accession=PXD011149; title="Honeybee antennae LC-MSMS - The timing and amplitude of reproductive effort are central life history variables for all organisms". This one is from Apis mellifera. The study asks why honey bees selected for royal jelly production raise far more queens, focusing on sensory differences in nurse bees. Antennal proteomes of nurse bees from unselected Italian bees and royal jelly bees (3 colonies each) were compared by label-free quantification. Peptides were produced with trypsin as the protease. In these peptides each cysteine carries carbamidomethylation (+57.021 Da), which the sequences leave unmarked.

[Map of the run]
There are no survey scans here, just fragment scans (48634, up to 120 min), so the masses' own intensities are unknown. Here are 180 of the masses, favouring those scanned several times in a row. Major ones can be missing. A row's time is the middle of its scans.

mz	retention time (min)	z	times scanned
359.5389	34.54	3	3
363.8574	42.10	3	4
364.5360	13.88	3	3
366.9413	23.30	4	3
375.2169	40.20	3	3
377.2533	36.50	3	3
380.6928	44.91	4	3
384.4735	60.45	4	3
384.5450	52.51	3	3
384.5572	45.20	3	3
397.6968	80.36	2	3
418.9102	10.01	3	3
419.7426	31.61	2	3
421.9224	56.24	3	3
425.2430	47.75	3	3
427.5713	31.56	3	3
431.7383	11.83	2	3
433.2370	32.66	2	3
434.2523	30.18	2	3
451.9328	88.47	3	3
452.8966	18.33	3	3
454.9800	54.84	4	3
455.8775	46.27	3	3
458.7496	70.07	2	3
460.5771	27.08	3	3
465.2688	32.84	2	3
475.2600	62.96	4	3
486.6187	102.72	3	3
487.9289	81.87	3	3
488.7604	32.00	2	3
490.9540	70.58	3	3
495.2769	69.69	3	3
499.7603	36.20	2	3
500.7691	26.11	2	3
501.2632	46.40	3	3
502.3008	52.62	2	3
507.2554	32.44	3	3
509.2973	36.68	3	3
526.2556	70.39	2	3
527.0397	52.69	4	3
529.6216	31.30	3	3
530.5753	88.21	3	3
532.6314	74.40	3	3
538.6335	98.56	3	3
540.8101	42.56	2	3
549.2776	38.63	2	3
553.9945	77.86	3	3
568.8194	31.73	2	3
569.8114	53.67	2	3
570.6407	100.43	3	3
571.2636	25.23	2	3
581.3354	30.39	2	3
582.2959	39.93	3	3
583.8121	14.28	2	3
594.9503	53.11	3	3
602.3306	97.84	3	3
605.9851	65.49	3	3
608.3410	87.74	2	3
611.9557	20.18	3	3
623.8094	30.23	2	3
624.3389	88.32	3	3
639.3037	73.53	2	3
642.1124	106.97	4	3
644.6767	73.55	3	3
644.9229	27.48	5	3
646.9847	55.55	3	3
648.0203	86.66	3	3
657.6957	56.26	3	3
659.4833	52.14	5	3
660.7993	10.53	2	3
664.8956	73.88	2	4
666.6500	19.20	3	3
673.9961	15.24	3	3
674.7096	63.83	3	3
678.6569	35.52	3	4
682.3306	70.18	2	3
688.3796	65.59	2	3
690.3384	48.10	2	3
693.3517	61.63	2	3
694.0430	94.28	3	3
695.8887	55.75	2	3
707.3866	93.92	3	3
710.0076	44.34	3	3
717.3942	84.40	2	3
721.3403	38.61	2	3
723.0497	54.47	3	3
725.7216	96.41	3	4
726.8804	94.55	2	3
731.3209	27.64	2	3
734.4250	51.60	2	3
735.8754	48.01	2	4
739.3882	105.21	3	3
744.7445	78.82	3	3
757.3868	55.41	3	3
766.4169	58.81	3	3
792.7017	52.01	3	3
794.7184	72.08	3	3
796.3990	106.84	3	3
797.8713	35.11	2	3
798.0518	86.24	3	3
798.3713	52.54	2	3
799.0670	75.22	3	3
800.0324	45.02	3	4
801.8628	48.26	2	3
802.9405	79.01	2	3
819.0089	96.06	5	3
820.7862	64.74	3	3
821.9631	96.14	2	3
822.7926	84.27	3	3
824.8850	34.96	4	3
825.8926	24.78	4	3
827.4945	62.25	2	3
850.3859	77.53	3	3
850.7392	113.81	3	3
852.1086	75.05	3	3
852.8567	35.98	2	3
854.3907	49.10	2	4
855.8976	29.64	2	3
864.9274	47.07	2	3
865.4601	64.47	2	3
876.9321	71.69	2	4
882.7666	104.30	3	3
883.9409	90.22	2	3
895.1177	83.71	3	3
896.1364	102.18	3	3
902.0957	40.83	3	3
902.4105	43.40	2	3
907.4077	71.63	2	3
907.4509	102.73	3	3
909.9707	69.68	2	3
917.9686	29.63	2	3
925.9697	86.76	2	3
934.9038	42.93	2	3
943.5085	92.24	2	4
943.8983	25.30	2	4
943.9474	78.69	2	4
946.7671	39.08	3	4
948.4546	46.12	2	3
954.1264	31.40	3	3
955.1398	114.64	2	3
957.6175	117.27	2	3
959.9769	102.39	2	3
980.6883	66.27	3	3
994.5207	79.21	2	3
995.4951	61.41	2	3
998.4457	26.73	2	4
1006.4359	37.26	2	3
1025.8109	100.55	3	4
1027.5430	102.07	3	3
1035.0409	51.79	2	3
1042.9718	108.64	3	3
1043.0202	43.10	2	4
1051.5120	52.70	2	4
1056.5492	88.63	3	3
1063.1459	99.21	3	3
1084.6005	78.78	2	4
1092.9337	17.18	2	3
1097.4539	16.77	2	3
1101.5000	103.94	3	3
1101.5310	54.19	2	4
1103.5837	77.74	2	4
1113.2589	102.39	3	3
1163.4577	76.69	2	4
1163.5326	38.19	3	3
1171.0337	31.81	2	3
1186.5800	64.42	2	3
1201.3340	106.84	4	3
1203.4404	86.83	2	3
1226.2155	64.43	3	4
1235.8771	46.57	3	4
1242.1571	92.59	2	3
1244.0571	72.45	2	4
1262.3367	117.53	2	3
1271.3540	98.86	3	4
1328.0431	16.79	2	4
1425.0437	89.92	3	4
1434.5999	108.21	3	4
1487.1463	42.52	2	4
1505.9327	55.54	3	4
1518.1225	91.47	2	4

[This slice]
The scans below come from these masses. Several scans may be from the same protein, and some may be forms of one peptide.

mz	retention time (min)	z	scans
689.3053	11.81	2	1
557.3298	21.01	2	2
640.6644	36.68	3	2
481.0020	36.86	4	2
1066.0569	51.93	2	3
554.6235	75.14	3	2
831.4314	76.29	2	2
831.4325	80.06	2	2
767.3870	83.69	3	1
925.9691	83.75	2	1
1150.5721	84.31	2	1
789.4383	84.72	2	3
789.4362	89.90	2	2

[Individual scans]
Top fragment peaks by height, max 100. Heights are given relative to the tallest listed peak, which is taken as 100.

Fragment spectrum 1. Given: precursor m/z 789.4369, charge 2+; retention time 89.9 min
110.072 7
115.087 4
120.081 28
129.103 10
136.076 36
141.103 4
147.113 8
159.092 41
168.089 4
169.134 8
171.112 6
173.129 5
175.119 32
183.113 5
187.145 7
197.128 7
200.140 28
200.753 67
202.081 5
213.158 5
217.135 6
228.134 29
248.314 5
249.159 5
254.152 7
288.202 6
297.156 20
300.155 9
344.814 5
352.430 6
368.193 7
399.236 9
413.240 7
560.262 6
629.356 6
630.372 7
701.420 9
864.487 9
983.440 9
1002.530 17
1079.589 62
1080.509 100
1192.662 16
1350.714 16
Ranked matches: {"NLSAISQYVNLSLR": "secure, 99%"}
Protein: Uncharacterized protein LOC408695 (LOC408695, A0A7M7R306)
Peak labels:
Y immonium: 136.076
y1: 175.119
a2: 200.140
b2: 228.134
y2: 288.202
b3-H2O: 297.156
b4-H2O: 368.193
y6: 701.420
y7: 864.487
y9: 1079.589
y10: 1192.662
y12: 1350.714

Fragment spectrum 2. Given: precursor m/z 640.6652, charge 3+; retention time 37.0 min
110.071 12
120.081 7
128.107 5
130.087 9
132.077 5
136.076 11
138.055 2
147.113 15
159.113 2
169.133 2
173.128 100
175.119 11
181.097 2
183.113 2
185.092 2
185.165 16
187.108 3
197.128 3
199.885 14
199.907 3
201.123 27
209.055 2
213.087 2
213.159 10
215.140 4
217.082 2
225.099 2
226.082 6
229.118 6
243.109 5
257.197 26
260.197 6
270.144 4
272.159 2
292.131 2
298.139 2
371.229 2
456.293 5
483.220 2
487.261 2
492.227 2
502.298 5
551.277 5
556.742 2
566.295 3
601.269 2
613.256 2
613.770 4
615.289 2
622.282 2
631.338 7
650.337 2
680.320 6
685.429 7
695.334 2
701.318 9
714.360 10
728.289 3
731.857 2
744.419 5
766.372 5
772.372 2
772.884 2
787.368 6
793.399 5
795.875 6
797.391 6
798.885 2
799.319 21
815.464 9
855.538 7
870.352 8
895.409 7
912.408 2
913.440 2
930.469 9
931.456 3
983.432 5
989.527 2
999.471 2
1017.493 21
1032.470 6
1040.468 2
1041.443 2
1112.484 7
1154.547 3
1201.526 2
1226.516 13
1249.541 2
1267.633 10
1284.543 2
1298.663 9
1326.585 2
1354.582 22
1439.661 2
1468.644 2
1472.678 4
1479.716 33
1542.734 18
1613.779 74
Ranked matches: {"IVVEPDLHSHLETSTSR": "secure, 99%"}
Protein: Uncharacterized protein LOC408695 (LOC408695, A0A7M7R306)
Peak labels:
H immonium: 110.071
y1: 175.119
a2: 185.165
b2: 213.159
y5: 551.277
y6: 680.320
y13-NH3 2+: 731.857
y7: 793.399
y14-H2O 2+: 795.875
y8-NH3: 913.440
y8: 930.469
y9-H2O: 999.471
y9: 1017.493
y10: 1154.547
y11: 1267.633
y13: 1479.716
Apparently also in the isolation window: NQSVELTDHEAELYDR/3 at m/z 640.30, with b2 243.109, y4 566.295, y5 695.334, y6 766.372, y7 895.409, y8 1032.470

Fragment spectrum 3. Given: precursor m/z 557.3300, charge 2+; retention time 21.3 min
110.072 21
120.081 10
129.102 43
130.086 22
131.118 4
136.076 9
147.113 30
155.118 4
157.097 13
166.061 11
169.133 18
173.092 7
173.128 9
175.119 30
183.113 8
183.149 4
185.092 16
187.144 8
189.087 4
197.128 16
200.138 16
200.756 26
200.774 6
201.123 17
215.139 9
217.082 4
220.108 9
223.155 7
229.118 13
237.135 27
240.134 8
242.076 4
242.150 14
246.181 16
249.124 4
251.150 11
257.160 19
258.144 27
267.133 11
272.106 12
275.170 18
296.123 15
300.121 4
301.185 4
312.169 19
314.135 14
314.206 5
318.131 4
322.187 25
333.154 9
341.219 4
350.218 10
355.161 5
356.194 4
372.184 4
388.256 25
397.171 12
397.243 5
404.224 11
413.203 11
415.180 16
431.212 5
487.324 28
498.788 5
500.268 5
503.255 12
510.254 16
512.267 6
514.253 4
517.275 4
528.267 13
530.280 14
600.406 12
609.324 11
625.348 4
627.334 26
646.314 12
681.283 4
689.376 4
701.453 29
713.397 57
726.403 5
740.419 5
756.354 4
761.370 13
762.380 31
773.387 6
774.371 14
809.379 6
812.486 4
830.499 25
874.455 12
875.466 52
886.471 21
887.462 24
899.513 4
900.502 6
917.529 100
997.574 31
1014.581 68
Ranked matches: {"VPSETIVIQK": "secure, 99%"}
Protein: Uncharacterized protein LOC408695 (LOC408695, A0A7M7R306)
Peak labels:
y1-H2O: 129.102
y1-NH3: 130.086
y1: 147.113
a2: 169.133
b2: 197.128
y2-H2O: 257.160
y2-NH3: 258.144
y2: 275.170
int(PSE-H2O): 296.123
int(SET-H2O): 300.121
int(PSE): 314.135
int(TIV): 314.206
int(SET): 318.131
int(VIQ): 341.219
y3: 388.256
b4: 413.203
int(PSET): 415.180
int(SETI): 431.212
y4: 487.324
y9-H2O 2+: 498.788
b5: 514.253
int(PSETI): 528.267
y5: 600.406
b6-H2O: 609.324
b6: 627.334
y6: 701.453
b7: 726.403
y7-H2O: 812.486
y7: 830.499
y8-H2O: 899.513
y8-NH3: 900.502
y8: 917.529
y9: 1014.581

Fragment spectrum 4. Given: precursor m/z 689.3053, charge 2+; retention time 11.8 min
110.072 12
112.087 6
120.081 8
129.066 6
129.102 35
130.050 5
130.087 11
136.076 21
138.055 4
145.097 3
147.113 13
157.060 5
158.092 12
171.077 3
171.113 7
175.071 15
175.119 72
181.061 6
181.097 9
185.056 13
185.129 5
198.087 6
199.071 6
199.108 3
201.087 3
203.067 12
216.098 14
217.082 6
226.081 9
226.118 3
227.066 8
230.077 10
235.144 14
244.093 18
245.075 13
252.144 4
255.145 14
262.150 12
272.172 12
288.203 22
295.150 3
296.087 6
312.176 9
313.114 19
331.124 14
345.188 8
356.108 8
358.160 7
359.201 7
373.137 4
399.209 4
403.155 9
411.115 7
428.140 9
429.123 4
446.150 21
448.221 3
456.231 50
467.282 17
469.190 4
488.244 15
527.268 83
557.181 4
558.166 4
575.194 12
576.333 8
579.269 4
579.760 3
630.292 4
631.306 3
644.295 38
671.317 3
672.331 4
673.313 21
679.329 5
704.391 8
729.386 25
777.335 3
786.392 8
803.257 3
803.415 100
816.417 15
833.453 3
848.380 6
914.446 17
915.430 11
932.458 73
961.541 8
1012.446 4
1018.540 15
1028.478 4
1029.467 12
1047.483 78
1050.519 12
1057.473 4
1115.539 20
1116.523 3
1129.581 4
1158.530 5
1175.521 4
Ranked matches: {"DSQDEIYAGSHR": "secure, 99%"}
Protein: Golgi resident protein GCP60 (411299, A0A7M7R911)
Peak labels:
H immonium: 110.072
R-NH3 immonium: 112.087
int(AG): 129.066
Y immonium: 136.076
y1-NH3: 158.092
a2: 175.071
y1: 175.119
b2-H2O: 185.056
int(SQ-H2O): 198.087
b2: 203.067
int(SQ): 216.098
int(DE-CO): 217.082
int(DE-H2O): 227.066
int(QD): 244.093
int(DE): 245.075
y2-NH3: 295.150
y2: 312.176
b3-H2O: 313.114
b3: 331.124
int(DEI): 358.160
int(QDE): 373.137
y3: 399.209
b4-H2O: 428.140
b4-NH3: 429.123
b4: 446.150
y4: 456.231
y5: 527.268
b5-H2O: 557.181
b5-NH3: 558.166
b5: 575.194
y10-H2O 2+: 579.269
y10-NH3 2+: 579.760
y7-NH3: 786.392
y7: 803.415
y8-H2O: 914.446
y8-NH3: 915.430
y8: 932.458
y9-H2O: 1029.467
y9: 1047.483

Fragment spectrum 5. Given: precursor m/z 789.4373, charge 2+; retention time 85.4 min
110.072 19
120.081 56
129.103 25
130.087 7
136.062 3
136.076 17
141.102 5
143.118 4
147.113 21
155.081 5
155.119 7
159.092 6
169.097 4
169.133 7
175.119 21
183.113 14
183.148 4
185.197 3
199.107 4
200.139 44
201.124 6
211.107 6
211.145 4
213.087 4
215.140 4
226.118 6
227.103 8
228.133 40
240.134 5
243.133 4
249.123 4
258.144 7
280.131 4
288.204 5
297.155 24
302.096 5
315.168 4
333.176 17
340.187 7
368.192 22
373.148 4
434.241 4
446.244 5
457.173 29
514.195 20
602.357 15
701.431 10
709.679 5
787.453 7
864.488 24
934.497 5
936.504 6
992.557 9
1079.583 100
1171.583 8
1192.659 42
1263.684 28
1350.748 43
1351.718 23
Same precursor as scan 1, but 4 min earlier. The peaks in common include scan 1's b2, y1, y2, y6, y7, y9 and y10.
Ranked matches: {"NLSAISQYVNLSLR": "secure, 99%"}
Protein: Uncharacterized protein LOC408695 (LOC408695, A0A7M7R306)
Peak labels:
Y immonium: 136.076
y1: 175.119
int(LS-H2O): 183.113
a2: 200.139
int(LS): 201.124
b2-NH3: 211.107
b2: 228.133
y2: 288.204
b3-H2O: 297.155
b3: 315.168
b4-H2O: 368.192
y5: 602.357
y6: 701.431
y7: 864.488
y8: 992.557
y9: 1079.583
y10: 1192.659
y11: 1263.684
y12: 1350.748

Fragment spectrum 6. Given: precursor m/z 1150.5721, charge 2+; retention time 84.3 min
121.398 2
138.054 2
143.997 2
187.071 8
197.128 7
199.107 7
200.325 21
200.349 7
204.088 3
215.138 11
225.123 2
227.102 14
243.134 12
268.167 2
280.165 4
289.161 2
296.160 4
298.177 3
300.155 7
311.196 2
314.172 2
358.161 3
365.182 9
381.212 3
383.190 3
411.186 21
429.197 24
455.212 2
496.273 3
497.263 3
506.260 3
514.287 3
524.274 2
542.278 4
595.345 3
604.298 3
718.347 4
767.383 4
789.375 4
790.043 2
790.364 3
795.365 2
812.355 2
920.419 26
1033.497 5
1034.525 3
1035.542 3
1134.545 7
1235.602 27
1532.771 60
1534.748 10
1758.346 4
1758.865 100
Ranked matches: {"ELADIPEPSITTIMANSEVNR": "secure, 99%"}
Protein: Uncharacterized protein LOC408695 (LOC408695, A0A7M7R306)
Peak labels:
int(AD): 187.071
int(PE-CO): 199.107
a2: 215.138
b2-H2O: 225.123
int(PE): 227.102
b2: 243.134
int(PSI-H2O): 280.165
y2: 289.161
b3-H2O: 296.160
int(PSI): 298.177
int(LAD): 300.155
b3: 314.172
b4-H2O: 411.186
b4: 429.197
int(DIPE): 455.212
a5: 514.287
b5-H2O: 524.274
b5: 542.278
y5: 604.298
y6: 718.347
y7: 789.375
y8: 920.419
y9: 1033.497
y10: 1134.545
y11: 1235.602
y14: 1532.771
y16: 1758.865

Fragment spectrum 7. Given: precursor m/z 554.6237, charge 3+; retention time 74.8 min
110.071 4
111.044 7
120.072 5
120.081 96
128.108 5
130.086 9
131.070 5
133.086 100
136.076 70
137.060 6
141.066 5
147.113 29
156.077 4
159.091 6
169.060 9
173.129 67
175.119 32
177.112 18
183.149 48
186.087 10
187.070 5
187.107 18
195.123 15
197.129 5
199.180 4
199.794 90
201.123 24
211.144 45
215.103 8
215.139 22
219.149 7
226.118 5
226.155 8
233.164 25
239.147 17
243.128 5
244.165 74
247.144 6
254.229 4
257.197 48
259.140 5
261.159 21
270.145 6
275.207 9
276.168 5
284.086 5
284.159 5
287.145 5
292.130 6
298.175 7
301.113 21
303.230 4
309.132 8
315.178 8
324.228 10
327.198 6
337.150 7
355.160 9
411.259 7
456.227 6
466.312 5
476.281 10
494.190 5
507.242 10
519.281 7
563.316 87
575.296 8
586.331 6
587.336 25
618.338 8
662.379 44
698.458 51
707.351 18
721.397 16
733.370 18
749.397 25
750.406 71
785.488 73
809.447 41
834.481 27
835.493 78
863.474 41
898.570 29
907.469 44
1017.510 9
Ranked matches: {"IFVSDYQFVSSITR": "secure, 99%"}
Protein: Uncharacterized protein LOC408695 (LOC408695, A0A7M7R306)
Peak labels:
F immonium: 120.081
Y immonium: 136.076
y1: 175.119
a2: 233.164
y2-NH3: 259.140
b2: 261.159
y2: 276.168
y4: 476.281
int(SDYQ): 494.190
y5: 563.316
y6: 662.379
b6-H2O: 707.351
y7: 809.447

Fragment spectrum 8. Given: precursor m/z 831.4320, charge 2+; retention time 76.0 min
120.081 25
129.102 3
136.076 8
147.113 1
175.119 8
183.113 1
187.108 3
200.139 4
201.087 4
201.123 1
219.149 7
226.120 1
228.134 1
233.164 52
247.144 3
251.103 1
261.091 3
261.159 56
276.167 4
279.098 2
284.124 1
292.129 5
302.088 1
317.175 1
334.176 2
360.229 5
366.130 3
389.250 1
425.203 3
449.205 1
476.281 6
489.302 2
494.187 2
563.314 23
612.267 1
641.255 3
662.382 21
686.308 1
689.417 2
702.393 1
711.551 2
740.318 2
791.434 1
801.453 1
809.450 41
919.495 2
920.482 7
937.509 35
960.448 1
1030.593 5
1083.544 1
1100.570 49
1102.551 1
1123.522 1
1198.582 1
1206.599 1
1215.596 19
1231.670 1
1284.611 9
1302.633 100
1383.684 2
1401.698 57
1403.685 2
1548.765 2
Same neutral mass as scan 7, at another charge. Shared peaks include scan 7's b2, y1, y2, y4, y5, y6 and y7.
Ranked matches: {"IFVSDYQFVSSITR": "secure, 99%"}
Protein: Uncharacterized protein LOC408695 (LOC408695, A0A7M7R306)
Peak labels:
F immonium: 120.081
Y immonium: 136.076
y1: 175.119
int(SI-H2O): 183.113
int(VS): 187.108
int(SI): 201.123
int(FV-CO): 219.149
a2: 233.164
int(FV): 247.144
int(DY-CO): 251.103
b2: 261.159
y2: 276.167
int(DY): 279.098
int(YQ): 292.129
int(FVS): 334.176
b3: 360.229
int(SDY): 366.130
y3: 389.250
int(FVSD): 449.205
y4: 476.281
int(SDYQ): 494.187
y5: 563.314
y6: 662.382
y7-H2O: 791.434
y7: 809.450
y8-H2O: 919.495
y8-NH3: 920.482
y8: 937.509
y9-NH3: 1083.544
y9: 1100.570
y10-NH3: 1198.582
y10: 1215.596
y11-H2O: 1284.611
y11: 1302.633
y12-H2O: 1383.684
y12: 1401.698
y13: 1548.765

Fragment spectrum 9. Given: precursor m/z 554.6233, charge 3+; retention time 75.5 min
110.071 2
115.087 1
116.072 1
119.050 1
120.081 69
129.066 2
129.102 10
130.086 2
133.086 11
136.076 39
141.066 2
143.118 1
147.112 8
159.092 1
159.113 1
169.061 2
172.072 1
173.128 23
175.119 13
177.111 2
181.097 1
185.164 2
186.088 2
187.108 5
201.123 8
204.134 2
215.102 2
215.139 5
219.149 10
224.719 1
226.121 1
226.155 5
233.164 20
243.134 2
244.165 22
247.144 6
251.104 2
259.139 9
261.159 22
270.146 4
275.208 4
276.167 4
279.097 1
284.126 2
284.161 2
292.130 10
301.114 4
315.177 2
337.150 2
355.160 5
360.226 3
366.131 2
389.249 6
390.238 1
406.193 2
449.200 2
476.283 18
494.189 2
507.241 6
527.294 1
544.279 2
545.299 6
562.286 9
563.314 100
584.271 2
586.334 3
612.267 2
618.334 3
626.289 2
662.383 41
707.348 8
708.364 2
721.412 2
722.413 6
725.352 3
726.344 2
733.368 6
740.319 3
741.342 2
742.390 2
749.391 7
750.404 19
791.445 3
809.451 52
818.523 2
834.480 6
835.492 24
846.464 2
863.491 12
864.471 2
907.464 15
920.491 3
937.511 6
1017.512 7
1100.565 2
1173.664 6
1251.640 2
Same precursor as scan 7. The peaks in common include scan 7's b2, y1, y2, y4, y5, y6 and y7.
Ranked matches: {"IFVSDYQFVSSITR": "secure, 99%"}
Protein: Uncharacterized protein LOC408695 (LOC408695, A0A7M7R306)
Peak labels:
F immonium: 120.081
Y immonium: 136.076
int(VS-CO): 159.113
int(SI-CO): 173.128
y1: 175.119
int(VS): 187.108
int(SI): 201.123
int(IT): 215.139
int(FV-CO): 219.149
a2: 233.164
int(FV): 247.144
int(DY-CO): 251.104
y2-NH3: 259.139
b2: 261.159
y2: 276.167
int(DY): 279.097
int(YQ): 292.130
b3: 360.226
int(SDY): 366.131
y3: 389.249
int(FVSD): 449.200
y4: 476.283
int(SDYQ): 494.189
b5-H2O: 544.279
y5-H2O: 545.299
b5: 562.286
y5: 563.314
y6: 662.383
b6: 725.352
y7-H2O: 791.445
y7: 809.451
y8-NH3: 920.491
y8: 937.511
y9: 1100.565

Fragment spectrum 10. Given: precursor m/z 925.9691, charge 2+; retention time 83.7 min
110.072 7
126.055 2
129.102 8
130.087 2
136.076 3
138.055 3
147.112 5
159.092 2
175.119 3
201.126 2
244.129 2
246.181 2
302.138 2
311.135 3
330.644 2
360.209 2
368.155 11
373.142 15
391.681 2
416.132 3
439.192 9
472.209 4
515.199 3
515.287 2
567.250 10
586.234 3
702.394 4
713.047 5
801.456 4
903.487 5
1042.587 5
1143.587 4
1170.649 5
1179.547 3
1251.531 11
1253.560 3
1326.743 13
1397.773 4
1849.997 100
Ranked matches: unassigned

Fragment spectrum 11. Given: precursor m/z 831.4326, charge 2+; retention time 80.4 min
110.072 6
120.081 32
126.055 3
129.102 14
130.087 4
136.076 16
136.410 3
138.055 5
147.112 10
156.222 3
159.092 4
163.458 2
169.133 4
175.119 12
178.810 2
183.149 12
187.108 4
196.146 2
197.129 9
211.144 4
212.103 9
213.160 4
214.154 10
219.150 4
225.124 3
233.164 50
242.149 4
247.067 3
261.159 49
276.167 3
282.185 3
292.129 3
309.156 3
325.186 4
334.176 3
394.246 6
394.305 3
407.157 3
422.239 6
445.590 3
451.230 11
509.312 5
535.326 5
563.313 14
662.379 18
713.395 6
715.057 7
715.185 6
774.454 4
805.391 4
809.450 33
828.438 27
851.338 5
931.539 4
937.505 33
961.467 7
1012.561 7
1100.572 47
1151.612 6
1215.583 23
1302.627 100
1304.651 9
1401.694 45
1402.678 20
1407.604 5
The same precursor as scan 8, but 4 min later. Shared peaks include that scan's y5, y6, y7, y8, y9, y10, y11 and y12.
Ranked matches: {"IFVSDYQFVSSITR": "secure, 99%"}
Protein: Uncharacterized protein LOC408695 (LOC408695, A0A7M7R306)
Peak labels:
F immonium: 120.081
Y immonium: 136.076
y1: 175.119
int(VS): 187.108
a2: 233.164
b2: 261.159
y2: 276.167
int(YQ): 292.129
int(FVS): 334.176
int(DYQ): 407.157
y5: 563.313
y6: 662.379
y7: 809.450
y8: 937.505
y9: 1100.572
y10: 1215.583
y11: 1302.627
y12: 1401.694
Apparently also in the isolation window: LPPNIIAIPDVVEAAK/2 at m/z 830.49, with y1 147.112, b2 211.144, b4 422.239, b5 535.326, y8 828.438, y10 1012.561

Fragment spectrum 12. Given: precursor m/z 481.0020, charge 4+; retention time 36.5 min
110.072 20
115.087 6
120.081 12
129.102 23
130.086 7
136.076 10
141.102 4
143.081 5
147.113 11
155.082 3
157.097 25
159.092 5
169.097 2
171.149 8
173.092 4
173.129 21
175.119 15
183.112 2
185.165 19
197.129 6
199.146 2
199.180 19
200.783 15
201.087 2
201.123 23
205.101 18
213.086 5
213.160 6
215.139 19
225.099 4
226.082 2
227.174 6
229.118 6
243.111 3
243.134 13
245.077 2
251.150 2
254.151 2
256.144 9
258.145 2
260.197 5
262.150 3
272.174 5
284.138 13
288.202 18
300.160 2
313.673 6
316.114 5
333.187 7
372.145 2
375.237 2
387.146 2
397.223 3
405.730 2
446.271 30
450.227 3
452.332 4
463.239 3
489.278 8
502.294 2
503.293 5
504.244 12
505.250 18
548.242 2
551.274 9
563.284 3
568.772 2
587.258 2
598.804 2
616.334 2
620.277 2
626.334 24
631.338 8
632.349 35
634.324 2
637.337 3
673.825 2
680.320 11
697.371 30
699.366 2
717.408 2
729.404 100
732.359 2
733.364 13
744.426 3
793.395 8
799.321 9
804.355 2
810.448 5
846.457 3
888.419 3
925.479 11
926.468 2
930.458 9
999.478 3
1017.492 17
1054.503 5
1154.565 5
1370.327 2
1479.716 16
Ranked matches: {"IVVEPDLHSHLETSTSR at M+1": "secure, 99%"}
Protein: Uncharacterized protein LOC408695 (LOC408695, A0A7M7R306)
Peak labels:
H immonium: 110.072
y1: 175.119
a2: 185.165
b2: 213.160
y2: 262.150
y4: 450.227
y5: 551.274
y10-H2O 2+: 568.772
y11 2+: 634.324
y6: 680.320
y7: 793.395
y8: 930.458
y9-H2O: 999.478
y9: 1017.492
y10: 1154.565
y13: 1479.716

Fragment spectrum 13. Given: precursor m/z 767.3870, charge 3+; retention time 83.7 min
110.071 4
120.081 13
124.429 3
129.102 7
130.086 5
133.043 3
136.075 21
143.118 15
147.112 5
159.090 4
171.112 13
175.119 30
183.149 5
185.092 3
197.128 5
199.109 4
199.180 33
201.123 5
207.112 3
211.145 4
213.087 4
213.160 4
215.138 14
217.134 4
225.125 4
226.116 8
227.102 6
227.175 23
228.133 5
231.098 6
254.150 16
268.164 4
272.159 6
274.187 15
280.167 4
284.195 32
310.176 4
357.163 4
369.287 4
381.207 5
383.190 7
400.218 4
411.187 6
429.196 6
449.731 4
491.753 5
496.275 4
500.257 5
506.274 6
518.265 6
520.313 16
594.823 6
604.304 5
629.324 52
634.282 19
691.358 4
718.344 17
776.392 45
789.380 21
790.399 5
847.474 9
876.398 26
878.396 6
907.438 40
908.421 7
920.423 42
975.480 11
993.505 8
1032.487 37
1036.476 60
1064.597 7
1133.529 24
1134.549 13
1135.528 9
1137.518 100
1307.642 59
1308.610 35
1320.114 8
The same neutral mass as scan 6, at another charge. Shared peaks include scan 6's b4, y5, y6, y7, y8 and y10.
Ranked matches: {"ELADIPEPSITTIMANSEVNR": "probable, 90%"}
Protein: Uncharacterized protein LOC408695 (LOC408695, A0A7M7R306)
Peak labels:
y1: 175.119
a2: 215.138
b2-H2O: 225.125
b4-H2O: 411.187
b4: 429.196
y5: 604.304
y6: 718.344
y7: 789.380
y8: 920.423
y10: 1134.549

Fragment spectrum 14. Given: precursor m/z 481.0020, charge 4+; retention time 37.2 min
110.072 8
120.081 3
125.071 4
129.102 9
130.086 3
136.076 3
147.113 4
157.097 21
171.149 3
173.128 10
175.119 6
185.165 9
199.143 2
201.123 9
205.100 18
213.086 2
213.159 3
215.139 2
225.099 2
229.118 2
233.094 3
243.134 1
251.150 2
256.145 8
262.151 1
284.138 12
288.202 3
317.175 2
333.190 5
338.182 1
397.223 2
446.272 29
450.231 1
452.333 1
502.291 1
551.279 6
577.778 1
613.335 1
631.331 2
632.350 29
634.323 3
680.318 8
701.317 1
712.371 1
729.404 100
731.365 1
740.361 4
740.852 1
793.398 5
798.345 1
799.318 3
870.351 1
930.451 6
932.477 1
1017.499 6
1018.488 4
Ranked matches: {"IVVEPDLHSHLETSTSR at M+1": "secure, 99%"}
Protein: Uncharacterized protein LOC408695 (LOC408695, A0A7M7R306)
Peak labels:
H immonium: 110.072
y1: 175.119
a2: 185.165
b2: 213.159
y2: 262.151
y4: 450.231
y5: 551.279
y10 2+: 577.778
y11 2+: 634.323
y6: 680.318
y13-H2O 2+: 731.365
y13 2+: 740.361
y7: 793.398
y8: 930.451
y9: 1017.499

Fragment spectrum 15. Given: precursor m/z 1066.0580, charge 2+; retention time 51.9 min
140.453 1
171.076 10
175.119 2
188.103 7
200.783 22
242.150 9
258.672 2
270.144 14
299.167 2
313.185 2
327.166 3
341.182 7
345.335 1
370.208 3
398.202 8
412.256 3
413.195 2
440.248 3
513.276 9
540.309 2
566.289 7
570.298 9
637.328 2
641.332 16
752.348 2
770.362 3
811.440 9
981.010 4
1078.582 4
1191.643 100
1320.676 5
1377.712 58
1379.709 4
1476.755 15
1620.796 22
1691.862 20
Ranked matches: {"QALDVQRETHIHRSESPK": "outside chance, 25%"}
Protein: Protein kinase 4 (100578726, A0A7M7GP13), if the peptide is right
Peak labels:
b3: 313.185
int(VQRE): 513.276
b6-H2O: 637.328
b7: 811.440
y10: 1191.643
y11: 1320.676
y12: 1476.755

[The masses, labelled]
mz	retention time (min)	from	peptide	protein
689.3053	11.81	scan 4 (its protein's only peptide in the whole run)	DSQDEIYAGSHR	Golgi resident protein GCP60 (A0A7M7R911) (rests on one peptide)
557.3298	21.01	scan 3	VPSETIVIQK	Uncharacterized protein LOC408695 (A0A7M7R306)
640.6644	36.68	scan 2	IVVEPDLHSHLETSTSR	Uncharacterized protein LOC408695 (A0A7M7R306)
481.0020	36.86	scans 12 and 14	IVVEPDLHSHLETSTSR at M+1	Uncharacterized protein LOC408695 (A0A7M7R306)
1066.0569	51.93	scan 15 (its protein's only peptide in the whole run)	QALDVQRETHIHRSESPK (only a guess)	Protein kinase 4 (A0A7M7GP13), if the peptide is right (rests on one peptide)
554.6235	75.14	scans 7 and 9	IFVSDYQFVSSITR	Uncharacterized protein LOC408695 (A0A7M7R306)
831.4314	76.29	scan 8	IFVSDYQFVSSITR	Uncharacterized protein LOC408695 (A0A7M7R306)
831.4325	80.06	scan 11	IFVSDYQFVSSITR	Uncharacterized protein LOC408695 (A0A7M7R306)
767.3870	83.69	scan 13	ELADIPEPSITTIMANSEVNR	Uncharacterized protein LOC408695 (A0A7M7R306)
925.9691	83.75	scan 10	unknown	-
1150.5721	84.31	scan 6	ELADIPEPSITTIMANSEVNR	Uncharacterized protein LOC408695 (A0A7M7R306)
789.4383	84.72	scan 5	NLSAISQYVNLSLR	Uncharacterized protein LOC408695 (A0A7M7R306)
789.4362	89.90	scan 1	NLSAISQYVNLSLR	Uncharacterized protein LOC408695 (A0A7M7R306)

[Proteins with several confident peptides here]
- Scans 1, 2, 3, 5, 6, 7, 8, 9, 11, 12, 13 and 14: 5 peptides of Uncharacterized protein LOC408695 (LOC408695, A0A7M7R306). These scans cover residues 216-225, 247-277, 288-301 and 309-329 of its 334 residues.